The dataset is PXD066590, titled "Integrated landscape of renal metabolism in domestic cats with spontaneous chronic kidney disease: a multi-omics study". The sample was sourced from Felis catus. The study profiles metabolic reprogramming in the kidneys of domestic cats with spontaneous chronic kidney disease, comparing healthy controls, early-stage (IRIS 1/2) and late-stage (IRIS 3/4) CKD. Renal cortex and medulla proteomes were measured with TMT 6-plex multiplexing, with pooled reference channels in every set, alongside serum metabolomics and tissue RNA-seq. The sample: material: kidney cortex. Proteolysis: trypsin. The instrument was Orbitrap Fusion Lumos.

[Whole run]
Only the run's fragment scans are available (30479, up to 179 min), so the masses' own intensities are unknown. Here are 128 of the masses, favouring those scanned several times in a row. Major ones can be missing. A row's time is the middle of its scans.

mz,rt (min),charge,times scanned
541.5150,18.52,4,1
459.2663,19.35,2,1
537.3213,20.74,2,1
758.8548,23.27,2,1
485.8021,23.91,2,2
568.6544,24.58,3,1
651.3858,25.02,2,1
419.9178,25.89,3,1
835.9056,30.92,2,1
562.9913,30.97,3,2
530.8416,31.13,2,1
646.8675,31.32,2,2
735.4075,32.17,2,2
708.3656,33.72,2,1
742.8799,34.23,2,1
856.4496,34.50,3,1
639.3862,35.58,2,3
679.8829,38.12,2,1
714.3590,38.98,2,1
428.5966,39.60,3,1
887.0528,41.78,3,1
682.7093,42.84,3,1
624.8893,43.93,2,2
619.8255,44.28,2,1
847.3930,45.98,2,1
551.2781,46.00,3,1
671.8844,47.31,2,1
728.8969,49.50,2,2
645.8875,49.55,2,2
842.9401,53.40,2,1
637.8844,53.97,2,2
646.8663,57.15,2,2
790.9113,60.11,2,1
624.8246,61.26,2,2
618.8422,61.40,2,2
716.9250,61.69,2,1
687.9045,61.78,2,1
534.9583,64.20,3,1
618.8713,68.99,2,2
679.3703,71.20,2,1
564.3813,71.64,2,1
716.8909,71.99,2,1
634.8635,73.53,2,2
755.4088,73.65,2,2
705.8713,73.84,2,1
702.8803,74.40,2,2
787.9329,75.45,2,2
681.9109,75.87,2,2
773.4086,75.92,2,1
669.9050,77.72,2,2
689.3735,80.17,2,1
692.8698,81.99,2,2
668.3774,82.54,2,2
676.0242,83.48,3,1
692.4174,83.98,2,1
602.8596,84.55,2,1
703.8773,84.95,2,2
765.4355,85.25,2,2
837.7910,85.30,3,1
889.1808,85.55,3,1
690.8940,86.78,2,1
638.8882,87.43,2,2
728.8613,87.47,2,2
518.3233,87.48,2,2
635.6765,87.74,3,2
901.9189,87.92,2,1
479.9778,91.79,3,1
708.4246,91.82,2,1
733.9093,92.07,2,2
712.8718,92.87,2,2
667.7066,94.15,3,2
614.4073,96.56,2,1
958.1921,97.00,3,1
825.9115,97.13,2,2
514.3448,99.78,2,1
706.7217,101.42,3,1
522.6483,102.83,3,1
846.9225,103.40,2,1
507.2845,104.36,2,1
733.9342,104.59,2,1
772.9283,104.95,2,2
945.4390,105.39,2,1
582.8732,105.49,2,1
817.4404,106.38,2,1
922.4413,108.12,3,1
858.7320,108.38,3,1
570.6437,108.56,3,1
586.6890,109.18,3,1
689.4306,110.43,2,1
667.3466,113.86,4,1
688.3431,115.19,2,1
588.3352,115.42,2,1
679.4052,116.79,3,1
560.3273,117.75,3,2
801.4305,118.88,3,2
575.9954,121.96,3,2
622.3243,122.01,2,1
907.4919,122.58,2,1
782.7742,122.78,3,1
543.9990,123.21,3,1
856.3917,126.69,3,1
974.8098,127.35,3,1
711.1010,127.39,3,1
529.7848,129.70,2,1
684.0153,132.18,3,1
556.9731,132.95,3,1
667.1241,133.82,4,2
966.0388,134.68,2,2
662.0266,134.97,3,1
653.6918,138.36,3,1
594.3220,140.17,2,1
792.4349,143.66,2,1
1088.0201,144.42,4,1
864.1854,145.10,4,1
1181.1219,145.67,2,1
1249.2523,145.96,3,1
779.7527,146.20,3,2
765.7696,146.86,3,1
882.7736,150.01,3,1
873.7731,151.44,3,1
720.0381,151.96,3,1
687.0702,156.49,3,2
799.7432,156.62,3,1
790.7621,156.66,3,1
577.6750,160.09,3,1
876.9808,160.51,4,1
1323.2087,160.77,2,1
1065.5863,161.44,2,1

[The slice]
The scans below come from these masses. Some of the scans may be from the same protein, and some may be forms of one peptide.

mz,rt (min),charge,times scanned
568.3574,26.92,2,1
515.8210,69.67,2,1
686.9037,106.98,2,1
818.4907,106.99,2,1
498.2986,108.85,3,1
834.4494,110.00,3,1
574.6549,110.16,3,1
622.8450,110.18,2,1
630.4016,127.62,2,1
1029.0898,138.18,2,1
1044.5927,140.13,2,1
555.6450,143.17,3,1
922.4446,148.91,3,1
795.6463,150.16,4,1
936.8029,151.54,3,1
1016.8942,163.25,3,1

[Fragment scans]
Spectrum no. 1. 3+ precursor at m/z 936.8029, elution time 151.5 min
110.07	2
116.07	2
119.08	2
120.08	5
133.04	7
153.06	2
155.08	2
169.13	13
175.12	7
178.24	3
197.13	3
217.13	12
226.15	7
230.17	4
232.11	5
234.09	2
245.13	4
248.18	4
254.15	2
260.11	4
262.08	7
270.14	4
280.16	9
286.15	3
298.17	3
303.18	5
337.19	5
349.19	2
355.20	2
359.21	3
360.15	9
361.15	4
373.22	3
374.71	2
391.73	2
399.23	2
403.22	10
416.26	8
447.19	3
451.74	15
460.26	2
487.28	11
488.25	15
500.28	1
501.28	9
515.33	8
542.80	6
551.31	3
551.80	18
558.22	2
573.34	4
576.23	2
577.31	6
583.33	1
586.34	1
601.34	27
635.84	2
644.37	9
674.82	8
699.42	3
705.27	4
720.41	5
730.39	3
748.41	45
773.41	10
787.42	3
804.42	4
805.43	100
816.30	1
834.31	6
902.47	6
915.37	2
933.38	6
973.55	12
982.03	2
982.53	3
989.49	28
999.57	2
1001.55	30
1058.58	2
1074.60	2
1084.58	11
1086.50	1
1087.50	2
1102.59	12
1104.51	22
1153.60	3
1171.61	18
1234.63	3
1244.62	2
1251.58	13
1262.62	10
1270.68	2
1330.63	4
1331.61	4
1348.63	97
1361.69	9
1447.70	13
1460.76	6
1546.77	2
Ion assignments: y1 +R at 175.12, y2 +Q at 303.18, y3 +I at 416.26, y4 +V at 515.33, y5 +E at 644.37, y6 +E at 773.41, y8 +SE at 989.49, y9 +D at 1104.51, y10 +F at 1251.58, y11 +P at 1348.63, y11 2+ at 674.82, y12 +V at 1447.70, y13 +V at 1546.77, b1 +[+229.1629]-E at 359.21, b2 +E at 488.25, b3 +I at 601.34, b4 +F at 748.41, b5 +G at 805.43, b7 +PV at 1001.55, b8 +T at 1102.59, b9 +C[+57.0215] at 1262.62, b10 +V at 1361.69, b11 +V at 1460.76, y2-NH3 at 286.15, y3-NH3 at 399.23, y9-H2O at 1086.50, y11-H2O at 1330.63, y11-NH3 at 1331.61, b3-H2O at 583.33, b4-H2O at 730.39, b5-H2O at 787.42, b8-H2O at 1084.58, b9-H2O at 1244.62, a2 at 460.26, a3 at 573.34, a4 at 720.41, a7 at 973.55, a8 at 1074.60, a9 at 1234.63, int GP at 155.08, int PV-CO at 169.13, int PV at 197.13, int PF-CO at 217.13, int C[+57.0215]V-CO at 232.11, int TC[+57.0215]-CO at 234.09, int PF at 245.13, int GPV at 254.15, int C[+57.0215]V at 260.11, int TC[+57.0215] at 262.08, int PVT-H2O at 280.16, int PVT at 298.17, int GPVT at 355.20, int PFD at 360.15, int VTC[+57.0215] at 361.15, int PFDS at 447.19, int PFDSE at 576.23, int PFDSEE at 705.27, imm F at 120.08, imm C(cam) at 133.04, whole tag at 230.17
Candidate: [+229.1629]-EEIFGPVTC[+57.0215]VVPFDSEEEVIQR - high
Source protein: Aldehyde dehydrogenase domain-containing protein (ALDH8A1, A0ABI7X8L8)

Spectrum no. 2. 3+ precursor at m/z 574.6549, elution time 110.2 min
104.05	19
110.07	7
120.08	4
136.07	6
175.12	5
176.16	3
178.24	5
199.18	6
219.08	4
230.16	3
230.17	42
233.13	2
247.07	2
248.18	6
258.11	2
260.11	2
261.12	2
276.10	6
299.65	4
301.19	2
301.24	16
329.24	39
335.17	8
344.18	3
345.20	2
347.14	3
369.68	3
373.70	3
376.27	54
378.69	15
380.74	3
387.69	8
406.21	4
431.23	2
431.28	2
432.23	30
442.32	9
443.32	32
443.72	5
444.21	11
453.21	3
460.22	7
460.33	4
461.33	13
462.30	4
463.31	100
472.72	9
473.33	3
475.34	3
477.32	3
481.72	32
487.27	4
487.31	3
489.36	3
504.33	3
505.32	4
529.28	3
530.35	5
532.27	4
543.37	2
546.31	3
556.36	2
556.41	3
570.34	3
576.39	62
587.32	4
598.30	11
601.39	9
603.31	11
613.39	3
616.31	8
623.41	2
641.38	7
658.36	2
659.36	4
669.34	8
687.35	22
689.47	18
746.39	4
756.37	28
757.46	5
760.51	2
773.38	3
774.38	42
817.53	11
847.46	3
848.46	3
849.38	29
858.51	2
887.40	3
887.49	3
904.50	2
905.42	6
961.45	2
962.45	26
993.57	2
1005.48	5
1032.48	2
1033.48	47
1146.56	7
Ion assignments: y1 +K[+229.1629] at 376.27, y2 +S at 463.31, y3 +I at 576.39, y4 +L at 689.47, y5 +A at 760.51, y6 +G at 817.53, b2 +[+229.1629]-SD at 432.23, b3 +P at 529.28, b4 +S at 616.31, b5 +A at 687.35, b6 +S at 774.38, b7 +M at 905.42, b8 +G at 962.45, b9 +A at 1033.48, b10 +L at 1146.56, b4-H2O at 598.30, b5-H2O at 669.34, b6-H2O at 756.37, b7-H2O at 887.40, a5 at 659.36, a6 at 746.39, a9 at 1005.48, int SM at 219.08, int MGA at 260.11, int SMG at 276.10, int ASMG at 347.14, imm M at 104.05, whole tag at 230.17
Candidate: [+229.1629]-SDPSASMGALISK[+229.1629] - high
Source protein: Aldehyde dehydrogenase domain-containing protein (ALDH8A1, A0ABI7X8L8)

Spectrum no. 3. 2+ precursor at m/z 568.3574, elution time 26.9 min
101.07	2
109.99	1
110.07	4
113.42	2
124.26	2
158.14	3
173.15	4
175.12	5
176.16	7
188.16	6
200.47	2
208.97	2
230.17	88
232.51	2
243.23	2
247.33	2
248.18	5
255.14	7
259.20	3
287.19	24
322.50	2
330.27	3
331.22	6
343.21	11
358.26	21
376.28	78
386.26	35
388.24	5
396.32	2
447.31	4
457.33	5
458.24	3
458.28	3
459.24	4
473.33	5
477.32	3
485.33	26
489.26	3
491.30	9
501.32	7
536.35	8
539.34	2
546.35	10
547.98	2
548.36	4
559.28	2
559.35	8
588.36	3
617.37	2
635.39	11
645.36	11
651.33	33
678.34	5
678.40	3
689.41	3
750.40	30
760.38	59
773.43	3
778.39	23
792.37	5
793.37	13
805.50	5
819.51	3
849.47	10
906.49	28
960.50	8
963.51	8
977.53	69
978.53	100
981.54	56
Ion assignments: y1 +K[+229.1629] at 376.28, y2 +A at 447.31, y3 +T at 548.36, y4 +S at 635.39, y6 +GI at 805.50, b1 +[+229.1629]-T at 331.22, b2 +G at 388.24, b3 +I at 501.32, b4 +S at 588.36, b5 +T at 689.41, y1-H2O at 358.26, a3 at 473.33, parent-H2O 2+ at 559.35, whole tag at 230.17
Candidate: [+229.1629]-TGISTAK[+229.1629] - fairly high
Source protein: Carnitine O-palmitoyltransferase 2, mitochondrial (CPT2, A0ABI7ZFN6)

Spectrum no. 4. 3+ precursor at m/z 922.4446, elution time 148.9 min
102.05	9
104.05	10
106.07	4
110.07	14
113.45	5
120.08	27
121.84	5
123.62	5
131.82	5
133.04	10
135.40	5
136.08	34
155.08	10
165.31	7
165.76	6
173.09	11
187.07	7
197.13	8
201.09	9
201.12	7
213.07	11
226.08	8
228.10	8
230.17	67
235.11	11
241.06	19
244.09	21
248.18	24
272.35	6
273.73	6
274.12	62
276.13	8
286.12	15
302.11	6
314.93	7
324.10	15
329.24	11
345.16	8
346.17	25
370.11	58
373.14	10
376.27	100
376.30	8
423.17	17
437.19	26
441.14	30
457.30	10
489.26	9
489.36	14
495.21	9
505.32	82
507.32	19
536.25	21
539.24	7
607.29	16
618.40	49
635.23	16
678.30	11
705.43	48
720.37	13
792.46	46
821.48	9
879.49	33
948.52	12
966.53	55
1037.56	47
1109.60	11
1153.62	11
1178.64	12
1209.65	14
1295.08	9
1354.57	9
Ion assignments: none made
Candidate: no confident match

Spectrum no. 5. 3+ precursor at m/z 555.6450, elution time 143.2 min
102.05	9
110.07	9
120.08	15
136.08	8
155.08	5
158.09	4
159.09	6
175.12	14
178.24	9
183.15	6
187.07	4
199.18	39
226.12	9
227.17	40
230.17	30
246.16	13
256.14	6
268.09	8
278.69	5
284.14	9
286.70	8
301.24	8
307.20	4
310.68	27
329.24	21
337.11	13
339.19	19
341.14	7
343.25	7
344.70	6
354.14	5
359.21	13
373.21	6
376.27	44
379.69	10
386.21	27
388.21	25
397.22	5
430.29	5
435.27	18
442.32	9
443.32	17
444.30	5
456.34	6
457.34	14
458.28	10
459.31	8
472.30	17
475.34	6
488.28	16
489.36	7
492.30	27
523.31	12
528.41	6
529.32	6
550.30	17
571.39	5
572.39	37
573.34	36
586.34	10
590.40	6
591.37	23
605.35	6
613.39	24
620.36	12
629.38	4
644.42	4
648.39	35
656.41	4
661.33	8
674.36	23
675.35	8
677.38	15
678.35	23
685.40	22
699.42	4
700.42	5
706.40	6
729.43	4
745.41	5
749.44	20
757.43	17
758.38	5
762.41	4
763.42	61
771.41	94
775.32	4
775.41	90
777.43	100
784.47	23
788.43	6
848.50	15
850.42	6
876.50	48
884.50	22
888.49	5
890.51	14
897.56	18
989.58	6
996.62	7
Ion assignments: y1 +R at 175.12, y3 +FL at 435.27, y4 +D at 550.30, y5 +Q at 678.35, y6 +P at 775.41, y6 2+ at 388.21, y7 +L at 888.49, b1 +[+229.1629]-V at 329.24, b2 +Y at 492.30, b3 +V at 591.37, b4 +G at 648.39, b5 +E at 777.43, b6 +L at 890.51, y1-NH3 at 158.09, y5-NH3 at 661.33, y6-NH3 at 758.38, y6-NH3 2+ at 379.69, a1 at 301.24, a5 at 749.44, int PQD at 341.14, imm E at 102.05, imm F at 120.08, imm Y at 136.08, whole tag at 230.17
Candidate: [+229.1629]-VYVGELPQDFLR - high
Source protein: Toll interacting protein (TOLLIP, A0ABI7W756)

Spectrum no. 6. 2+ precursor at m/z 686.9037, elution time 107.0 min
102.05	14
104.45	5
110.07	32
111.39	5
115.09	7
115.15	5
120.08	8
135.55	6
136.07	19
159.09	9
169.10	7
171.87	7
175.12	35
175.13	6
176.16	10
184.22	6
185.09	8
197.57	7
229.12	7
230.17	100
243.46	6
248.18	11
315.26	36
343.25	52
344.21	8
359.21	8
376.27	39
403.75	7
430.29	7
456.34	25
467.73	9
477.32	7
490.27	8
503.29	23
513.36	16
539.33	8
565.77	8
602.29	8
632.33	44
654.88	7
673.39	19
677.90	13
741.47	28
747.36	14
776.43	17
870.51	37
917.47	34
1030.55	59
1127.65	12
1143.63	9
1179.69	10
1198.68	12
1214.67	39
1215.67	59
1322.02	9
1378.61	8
Ion assignments: y1 +R at 175.12, y5 at 503.29, y6 +E at 632.33, y7 +D at 747.36, y9 +GI at 917.47, y10 +I at 1030.55, b1 +[+229.1629]-L at 343.25, b2 +I at 456.34, b3 +G at 513.36, b5 +ID at 741.47, b6 +E at 870.51, b9 +VSA at 1127.65, b10 +A at 1198.68, a1 at 315.26, parent-H2O 2+ at 677.90, int ID at 229.12, imm E at 102.05, whole tag at 230.17
Candidate: [+229.1629]-LIGIDEVSAAR - high
Source protein: PID domain-containing protein (DAB1, A0ABI8A6X6)

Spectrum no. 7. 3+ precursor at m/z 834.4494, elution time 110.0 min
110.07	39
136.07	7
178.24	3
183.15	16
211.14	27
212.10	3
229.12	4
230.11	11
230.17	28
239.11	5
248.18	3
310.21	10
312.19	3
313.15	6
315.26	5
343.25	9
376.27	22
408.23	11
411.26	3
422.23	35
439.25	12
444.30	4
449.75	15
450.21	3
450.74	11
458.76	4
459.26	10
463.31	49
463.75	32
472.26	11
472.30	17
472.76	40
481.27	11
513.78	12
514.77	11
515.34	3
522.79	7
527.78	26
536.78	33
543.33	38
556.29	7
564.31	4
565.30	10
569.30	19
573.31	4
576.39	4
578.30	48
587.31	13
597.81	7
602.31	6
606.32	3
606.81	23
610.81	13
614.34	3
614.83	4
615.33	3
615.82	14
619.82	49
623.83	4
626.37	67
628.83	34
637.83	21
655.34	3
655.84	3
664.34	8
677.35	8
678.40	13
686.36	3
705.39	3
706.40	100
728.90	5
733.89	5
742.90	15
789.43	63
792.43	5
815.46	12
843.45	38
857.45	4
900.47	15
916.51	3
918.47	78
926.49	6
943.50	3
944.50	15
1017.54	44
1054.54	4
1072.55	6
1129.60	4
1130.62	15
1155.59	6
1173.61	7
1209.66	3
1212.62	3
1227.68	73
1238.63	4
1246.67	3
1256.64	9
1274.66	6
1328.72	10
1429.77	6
Ion assignments: y1 +K[+229.1629] at 376.27, y2 +S at 463.31, y3 +Y at 626.37, y4 +Y at 789.43, y5 +E at 918.47, y6 +V at 1017.54, y7 +L at 1130.62, y8 +P at 1227.68, y8 2+ at 614.34, y9 +T at 1328.72, y10 +T at 1429.77, b1 +[+229.1629]-L at 343.25, b2 +E at 472.30, b3 +A at 543.33, b4 +Y at 706.40, b5 +H at 843.45, b5 2+ at 422.23, b6 +T at 944.50, b6 2+ at 472.76, b7 +Q at 1072.55, b7 2+ at 536.78, b8 +T at 1173.61, b8 2+ at 587.31, b9 +T at 1274.66, b9 2+ at 637.83, b10 2+ +P at 686.36, b11 2+ +L at 742.90, b12 2+ +V at 792.43, y5-H2O at 900.47, y8-H2O at 1209.66, b6-H2O at 926.49, b6-H2O 2+ at 463.75, b7-H2O at 1054.54, b7-H2O 2+ at 527.78, b8-H2O at 1155.59, b8-H2O 2+ at 578.30, b9-H2O at 1256.64, b9-H2O 2+ at 628.83, b10-H2O 2+ at 677.35, b11-H2O 2+ at 733.89, a1 at 315.26, a2 at 444.30, a3 at 515.34, a4 at 678.40, a5 at 815.46, a6 at 916.51, int PL-CO at 183.15, int PL at 211.14, int TQ-H2O at 212.10, int VE at 229.12, int TQ at 230.11, int HT at 239.11, int PLV at 310.21, int TPL at 312.19, int TPLV at 411.26, int PLVE at 439.25, int PLVEY at 602.31, imm H at 110.07, imm Y at 136.07, whole tag at 230.17
Candidate: [+229.1629]-LEAYHTQTTPLVEYYSK[+229.1629] - high
Source protein: Adenylate kinase 2, mitochondrial (AK2, A0ABI8AP21)

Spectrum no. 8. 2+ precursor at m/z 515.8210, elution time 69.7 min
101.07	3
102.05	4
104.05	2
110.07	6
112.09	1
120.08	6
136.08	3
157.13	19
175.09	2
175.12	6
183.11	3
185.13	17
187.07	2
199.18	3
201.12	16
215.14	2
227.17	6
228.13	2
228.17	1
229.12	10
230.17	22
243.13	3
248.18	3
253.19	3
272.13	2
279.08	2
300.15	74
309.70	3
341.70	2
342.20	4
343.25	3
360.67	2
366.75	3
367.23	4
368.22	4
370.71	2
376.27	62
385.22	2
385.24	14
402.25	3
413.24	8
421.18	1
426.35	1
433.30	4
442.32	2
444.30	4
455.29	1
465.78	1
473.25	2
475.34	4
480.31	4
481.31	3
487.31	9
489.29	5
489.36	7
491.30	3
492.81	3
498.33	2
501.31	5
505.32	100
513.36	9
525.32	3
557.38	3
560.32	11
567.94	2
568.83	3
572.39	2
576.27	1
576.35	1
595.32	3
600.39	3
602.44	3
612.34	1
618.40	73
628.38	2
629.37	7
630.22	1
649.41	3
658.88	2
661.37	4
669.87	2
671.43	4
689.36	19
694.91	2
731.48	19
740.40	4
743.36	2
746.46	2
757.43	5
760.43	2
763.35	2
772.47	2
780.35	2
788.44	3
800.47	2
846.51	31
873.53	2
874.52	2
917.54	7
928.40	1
Ion assignments: y1 +K[+229.1629] at 376.27, y2 +E at 505.32, y3 +L at 618.40, y4 +L at 731.48, y5 +D at 846.51, y6 +A at 917.54, b2 +LA at 185.13, b3 +D at 300.15, b4 +L at 413.24, y2-H2O at 487.31, y3-H2O at 600.39, a2 at 157.13, a4 at 385.24, int AD at 187.07, int LL-CO at 199.18, int DL-CO at 201.12, int LE-CO at 215.14, int LL at 227.17, int DL at 229.12, int LE at 243.13, int DLL at 342.20, imm E at 102.05, whole tag at 230.17
Candidate: LADLLEK[+229.1629] - high
Source protein: Aldehyde dehydrogenase domain-containing protein (ALDH8A1, A0ABI7X8L8)

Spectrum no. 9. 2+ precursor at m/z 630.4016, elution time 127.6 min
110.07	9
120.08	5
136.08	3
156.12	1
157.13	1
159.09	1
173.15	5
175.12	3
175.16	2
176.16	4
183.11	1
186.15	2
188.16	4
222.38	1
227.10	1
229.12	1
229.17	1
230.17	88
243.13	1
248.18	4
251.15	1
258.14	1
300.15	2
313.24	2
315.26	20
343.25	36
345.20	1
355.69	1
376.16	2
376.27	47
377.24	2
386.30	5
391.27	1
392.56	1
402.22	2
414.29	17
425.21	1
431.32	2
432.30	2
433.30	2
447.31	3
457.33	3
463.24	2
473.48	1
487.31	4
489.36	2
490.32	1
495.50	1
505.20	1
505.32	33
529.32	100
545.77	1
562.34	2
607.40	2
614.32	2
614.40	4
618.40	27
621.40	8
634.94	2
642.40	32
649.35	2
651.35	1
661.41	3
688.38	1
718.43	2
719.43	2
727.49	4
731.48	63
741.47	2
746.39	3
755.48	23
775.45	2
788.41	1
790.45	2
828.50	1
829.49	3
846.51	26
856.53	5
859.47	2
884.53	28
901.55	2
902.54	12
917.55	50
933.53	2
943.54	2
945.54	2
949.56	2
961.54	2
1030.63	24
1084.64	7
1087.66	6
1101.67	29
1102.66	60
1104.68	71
Relative to scan 8, the neutral mass is about 229.16 Da heavier. Recurring here: scan 8's y1, y2, y3, y4, y5 and y6. Moved by the same mass: that scan's b2 to 414.29, b3 to 529.32, b4 to 642.40.
Ion assignments: y1 +K[+229.1629] at 376.27, y2 +E at 505.32, y3 +L at 618.40, y4 +L at 731.48, y5 +D at 846.51, y6 +A at 917.55, b1 +[+229.1629]-L at 343.25, b2 +A at 414.29, b3 +D at 529.32, b4 +L at 642.40, b5 +L at 755.48, b6 +E at 884.53, y2-H2O at 487.31, y5-H2O at 828.50, y5-NH3 at 829.49, a1 at 315.26, a2 at 386.30, a4 at 614.40, a5 at 727.49, a6 at 856.53, parent-H2O 2+ at 621.40, int DL at 229.12, int LE at 243.13, int ADL at 300.15, whole tag at 230.17
Candidate: [+229.1629]-LADLLEK[+229.1629] - high
Source protein: Aldehyde dehydrogenase domain-containing protein (ALDH8A1, A0ABI7X8L8)

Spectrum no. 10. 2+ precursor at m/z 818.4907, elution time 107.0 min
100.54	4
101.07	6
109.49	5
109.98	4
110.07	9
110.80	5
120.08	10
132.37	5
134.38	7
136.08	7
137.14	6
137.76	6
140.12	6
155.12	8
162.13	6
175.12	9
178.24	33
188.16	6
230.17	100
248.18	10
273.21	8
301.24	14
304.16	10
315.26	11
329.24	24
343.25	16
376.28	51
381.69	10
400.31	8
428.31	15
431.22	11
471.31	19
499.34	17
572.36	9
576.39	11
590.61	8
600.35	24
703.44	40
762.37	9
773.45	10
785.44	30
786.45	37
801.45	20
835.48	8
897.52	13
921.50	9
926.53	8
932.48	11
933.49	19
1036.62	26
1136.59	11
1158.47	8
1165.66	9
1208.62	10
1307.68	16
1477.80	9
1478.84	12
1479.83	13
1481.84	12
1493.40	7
Ion assignments: y1 +K[+229.1629] at 376.28, y3 +TV at 576.39, y7 at 1036.62, y8 +E at 1165.66, b1 +[+229.1629]-L at 343.25, b2 +Q at 471.31, b3 +E at 600.35, b6 +PSL at 897.52, a1 at 315.26, a3 at 572.36, imm Q at 101.07, imm Y at 136.08, whole tag at 230.17
Candidate: [+229.1629]-LQEPSLYTVK[+229.1629] - high
Source protein: Coatomer subunit zeta (COPZ2, A0ABI8AJ39)

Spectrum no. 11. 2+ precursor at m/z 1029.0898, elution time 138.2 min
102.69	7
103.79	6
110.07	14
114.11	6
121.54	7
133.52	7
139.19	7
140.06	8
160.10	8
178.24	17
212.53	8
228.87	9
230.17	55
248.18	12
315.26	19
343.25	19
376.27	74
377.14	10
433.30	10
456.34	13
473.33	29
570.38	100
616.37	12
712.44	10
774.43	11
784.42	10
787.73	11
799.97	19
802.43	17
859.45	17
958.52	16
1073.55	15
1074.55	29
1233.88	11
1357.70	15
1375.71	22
Ion assignments: y1 +K[+229.1629] at 376.27, y2 +P at 473.33, y3 +P at 570.38, b1 +[+229.1629]-I at 343.25, b2 +L at 456.34, b3 +C[+57.0215] at 616.37, b5 +GE at 802.43, b6 +G at 859.45, b7 +V at 958.52, b8 +D at 1073.55, b5-H2O at 784.42, a1 at 315.26, whole tag at 230.17
Candidate: [+229.1629]-ILC[+57.0215]GEGVDTLSLPPK[+229.1629] - high
Source protein: Aldehyde dehydrogenase domain-containing protein (ALDH8A1, A0ABI7X8L8)

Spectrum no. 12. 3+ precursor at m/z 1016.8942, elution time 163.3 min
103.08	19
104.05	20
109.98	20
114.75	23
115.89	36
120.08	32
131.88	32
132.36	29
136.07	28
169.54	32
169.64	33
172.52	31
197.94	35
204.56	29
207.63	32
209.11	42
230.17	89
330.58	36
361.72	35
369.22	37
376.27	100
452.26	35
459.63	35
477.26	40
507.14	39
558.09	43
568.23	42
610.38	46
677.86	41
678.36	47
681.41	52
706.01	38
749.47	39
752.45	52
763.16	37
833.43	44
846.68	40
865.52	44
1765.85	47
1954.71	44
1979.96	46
Ion assignments: y1 +K[+229.1629] at 376.27, y3 +FS at 610.38, y4 +A at 681.41, y5 +A at 752.45, y6 +L at 865.52, b7 2+ at 477.26, b11 2+ at 677.86, b14 2+ +PDV at 833.43, imm F at 120.08, whole tag at 230.17, b11 2+ isotope at 678.36
Candidate: [+229.1629]-GIHSTIDATQTPDVVFASILAAFSK[+229.1629] picked at isotope +1 - fairly high
Source protein: Adenylate kinase 2, mitochondrial (AK2, A0ABI8AP21)

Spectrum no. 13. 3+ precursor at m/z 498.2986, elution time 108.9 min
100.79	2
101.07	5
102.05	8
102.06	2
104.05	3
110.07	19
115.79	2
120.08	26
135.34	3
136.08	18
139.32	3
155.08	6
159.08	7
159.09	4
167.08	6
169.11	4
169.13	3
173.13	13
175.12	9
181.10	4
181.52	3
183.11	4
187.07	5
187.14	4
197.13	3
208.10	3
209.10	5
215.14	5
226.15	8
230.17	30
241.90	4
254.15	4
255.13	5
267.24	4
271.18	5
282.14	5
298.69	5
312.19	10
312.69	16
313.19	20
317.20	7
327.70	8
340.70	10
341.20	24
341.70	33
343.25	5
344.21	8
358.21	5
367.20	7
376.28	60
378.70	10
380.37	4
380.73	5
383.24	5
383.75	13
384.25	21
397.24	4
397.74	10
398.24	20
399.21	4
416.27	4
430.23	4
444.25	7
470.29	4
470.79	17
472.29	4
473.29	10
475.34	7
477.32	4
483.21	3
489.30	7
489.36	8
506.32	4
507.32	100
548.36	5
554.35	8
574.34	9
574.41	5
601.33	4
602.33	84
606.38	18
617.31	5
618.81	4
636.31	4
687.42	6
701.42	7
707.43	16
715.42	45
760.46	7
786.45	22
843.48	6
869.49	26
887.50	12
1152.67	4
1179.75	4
Ion assignments: y1 +K[+229.1629] at 376.28, y2 +M at 507.32, y3 +V at 606.38, y4 +T at 707.43, b1 +[+229.1629]-S at 317.20, b2 +V at 416.27, b3 +G at 473.29, b4 +E at 602.33, b5 +L at 715.42, b6 +A at 786.45, b7 +T at 887.50, y5-H2O at 760.46, y5-H2O 2+ at 380.73, b7-H2O at 869.49, a4 at 574.34, a5 at 687.42, int GE-CO at 159.08, int GE at 187.07, imm E at 102.05, imm M at 104.05, whole tag at 230.17
Candidate: [+229.1629]-SVGELATVMK[+229.1629] - high
Source protein: Myeloperoxidase (MPO, A0ABI7ZAM4)

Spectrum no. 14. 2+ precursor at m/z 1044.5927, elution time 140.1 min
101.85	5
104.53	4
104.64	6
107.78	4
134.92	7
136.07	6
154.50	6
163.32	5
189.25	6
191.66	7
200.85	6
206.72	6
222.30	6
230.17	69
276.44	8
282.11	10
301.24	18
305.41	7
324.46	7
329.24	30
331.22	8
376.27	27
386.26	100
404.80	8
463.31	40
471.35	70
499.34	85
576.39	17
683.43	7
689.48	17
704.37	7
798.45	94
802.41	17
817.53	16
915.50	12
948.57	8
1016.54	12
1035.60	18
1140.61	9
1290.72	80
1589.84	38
Relative to scan 2, the neutral mass is about 366.23 Da heavier. The peaks in common include that scan's y1, y2, y3, y4 and y6. Shifted by that mass: scan 2's b2 to 798.45 (b6 here), b6 to 1140.61 (b10 here).
Ion assignments: y1 +K[+229.1629] at 376.27, y2 +S at 463.31, y3 +I at 576.39, y4 +L at 689.48, y6 +GA at 817.53, y7 +M at 948.57, y8 +S at 1035.60, y11 +PSA at 1290.72, y14 +PSD at 1589.84, b1 +[+229.1629]-V at 329.24, b2 +G at 386.26, b3 +I at 499.34, b5 +PS at 683.43, b6 +D at 798.45, b10 at 1140.61, a1 at 301.24, a3 at 471.35, whole tag at 230.17
Candidate: [+229.1629]-VGIPSDPSASMGALISK[+229.1629] - high
Source protein: Aldehyde dehydrogenase domain-containing protein (ALDH8A1, A0ABI7X8L8)

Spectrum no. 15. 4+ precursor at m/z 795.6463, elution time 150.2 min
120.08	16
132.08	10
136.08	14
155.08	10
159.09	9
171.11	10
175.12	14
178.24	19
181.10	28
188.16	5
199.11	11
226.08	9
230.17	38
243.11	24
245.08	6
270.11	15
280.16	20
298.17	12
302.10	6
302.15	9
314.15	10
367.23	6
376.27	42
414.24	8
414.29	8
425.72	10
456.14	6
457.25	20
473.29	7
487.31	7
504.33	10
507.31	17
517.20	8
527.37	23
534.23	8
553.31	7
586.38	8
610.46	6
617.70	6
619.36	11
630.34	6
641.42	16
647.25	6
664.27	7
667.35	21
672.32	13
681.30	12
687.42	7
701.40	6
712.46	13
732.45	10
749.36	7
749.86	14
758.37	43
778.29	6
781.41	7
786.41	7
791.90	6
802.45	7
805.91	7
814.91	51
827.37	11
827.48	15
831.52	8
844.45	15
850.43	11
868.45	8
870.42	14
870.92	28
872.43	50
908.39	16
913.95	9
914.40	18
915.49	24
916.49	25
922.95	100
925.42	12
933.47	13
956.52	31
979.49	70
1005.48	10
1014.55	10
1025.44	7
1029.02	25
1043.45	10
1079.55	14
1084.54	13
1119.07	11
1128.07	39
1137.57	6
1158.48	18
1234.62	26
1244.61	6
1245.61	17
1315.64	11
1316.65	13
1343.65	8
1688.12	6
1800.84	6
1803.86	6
Ion assignments: y1 +K[+229.1629] at 376.27, y2 +M at 507.31, y3 +C[+57.0215] at 667.35, y4 +C[+57.0215] at 827.37, y5 +S at 914.40, y6 +E at 1043.45, y7 +D at 1158.48, y8 2+ +K[+229.1629] at 758.37, y9 2+ +I at 814.91, y10 2+ +D at 872.43, y11 2+ +T at 922.95, y12 2+ +I at 979.49, y13 2+ +V at 1029.02, y14 2+ +T at 1079.55, y15 2+ +P at 1128.07, b2 +NQ at 243.11, b3 +A at 314.15, b5 +GY at 534.23, b6 +F at 681.30, b8 +ML at 925.42, y6-H2O at 1025.44, y8-H2O 2+ at 749.36, y8-NH3 2+ at 749.86, y9-H2O 2+ at 805.91, y11-H2O 2+ at 913.95, y15-H2O 2+ at 1119.07, b2-NH3 at 226.08, b5-NH3 at 517.20, b6-NH3 at 664.27, b8-NH3 at 908.39, int PT-CO at 171.11, int PT-H2O at 181.10, int PT at 199.11, int DE at 245.08, int PTV-H2O at 280.16, int PTV at 298.17, int K[+229.1629]D at 473.29, int DIK[+229.1629] at 586.38, int TDIK[+229.1629] at 687.42, int DIK[+229.1629]D at 701.40, imm F at 120.08, imm Y at 136.08, whole tag at 230.17
Candidate: NQAGYFMLPTVITDIK[+229.1629]DESC[+57.0215]C[+57.0215]MK[+229.1629] - high
Source protein: Aldehyde dehydrogenase domain-containing protein (ALDH8A1, A0ABI7X8L8)

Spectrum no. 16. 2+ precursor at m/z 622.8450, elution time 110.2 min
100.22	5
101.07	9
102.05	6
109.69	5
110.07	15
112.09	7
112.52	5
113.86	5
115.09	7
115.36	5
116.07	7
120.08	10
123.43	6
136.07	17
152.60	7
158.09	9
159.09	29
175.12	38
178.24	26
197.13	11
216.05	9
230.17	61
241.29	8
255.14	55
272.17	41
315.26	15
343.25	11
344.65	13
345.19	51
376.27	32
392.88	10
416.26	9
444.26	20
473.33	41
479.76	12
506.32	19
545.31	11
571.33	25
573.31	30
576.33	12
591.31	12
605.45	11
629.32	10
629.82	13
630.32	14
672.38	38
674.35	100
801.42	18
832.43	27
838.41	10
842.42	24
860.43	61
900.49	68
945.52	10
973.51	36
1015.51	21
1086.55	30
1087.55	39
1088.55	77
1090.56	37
Ion assignments: y1 +R at 175.12, y2 +P at 272.17, y4 +WL at 571.33, y5 +T at 672.38, y6 +E at 801.42, y7 +V at 900.49, b1 +[+229.1629]-D at 345.19, b2 +V at 444.26, b3 +E at 573.31, b4 +T at 674.35, b5 +W at 860.43, b6 +L at 973.51, y1-NH3 at 158.09, y2-NH3 at 255.14, b5-H2O at 842.42, a3 at 545.31, a5 at 832.43, a6 at 945.52, imm E at 102.05, imm R-NH3 at 112.09, imm W at 159.09, whole tag at 230.17
Candidate: [+229.1629]-DVETWLPR - high
Source protein: ATP-dependent (S)-NAD(P)H-hydrate dehydratase (CARKD, A0ABI7WHA6)

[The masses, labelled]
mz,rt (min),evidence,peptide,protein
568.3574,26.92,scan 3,[+229.1629]-TGISTAK[+229.1629],CPT2
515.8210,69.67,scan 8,LADLLEK[+229.1629],ALDH8A1
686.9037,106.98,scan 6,[+229.1629]-LIGIDEVSAAR,DAB1
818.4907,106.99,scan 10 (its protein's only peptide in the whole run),[+229.1629]-LQEPSLYTVK[+229.1629],COPZ2 (rests on one peptide)
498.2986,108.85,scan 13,[+229.1629]-SVGELATVMK[+229.1629],MPO
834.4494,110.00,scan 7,[+229.1629]-LEAYHTQTTPLVEYYSK[+229.1629],AK2
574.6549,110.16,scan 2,[+229.1629]-SDPSASMGALISK[+229.1629],ALDH8A1
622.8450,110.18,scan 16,[+229.1629]-DVETWLPR,CARKD
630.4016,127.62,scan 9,[+229.1629]-LADLLEK[+229.1629],ALDH8A1
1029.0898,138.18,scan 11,[+229.1629]-ILC[+57.0215]GEGVDTLSLPPK[+229.1629],ALDH8A1
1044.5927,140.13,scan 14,[+229.1629]-VGIPSDPSASMGALISK[+229.1629],ALDH8A1
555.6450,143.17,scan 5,[+229.1629]-VYVGELPQDFLR,TOLLIP
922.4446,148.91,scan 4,unknown,-
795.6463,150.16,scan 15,NQAGYFMLPTVITDIK[+229.1629]DESC[+57.0215]C[+57.0215]MK[+229.1629],ALDH8A1
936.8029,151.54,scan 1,[+229.1629]-EEIFGPVTC[+57.0215]VVPFDSEEEVIQR,ALDH8A1
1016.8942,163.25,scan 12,[+229.1629]-GIHSTIDATQTPDVVFASILAAFSK[+229.1629] picked at isotope +1,AK2

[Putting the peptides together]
- Scans 1, 2, 8, 9, 11, 14 and 15: 6 peptides of Aldehyde dehydrogenase domain-containing protein (ALDH8A1, A0ABI7X8L8). These scans cover residues 107-113, 347-363 and 383-442 of its 518 residues.
- Scans 7 and 12: 2 peptides of Adenylate kinase 2, mitochondrial (AK2, A0ABI8AP21). These scans cover residues 189-205 and 207-231 of its 302 residues.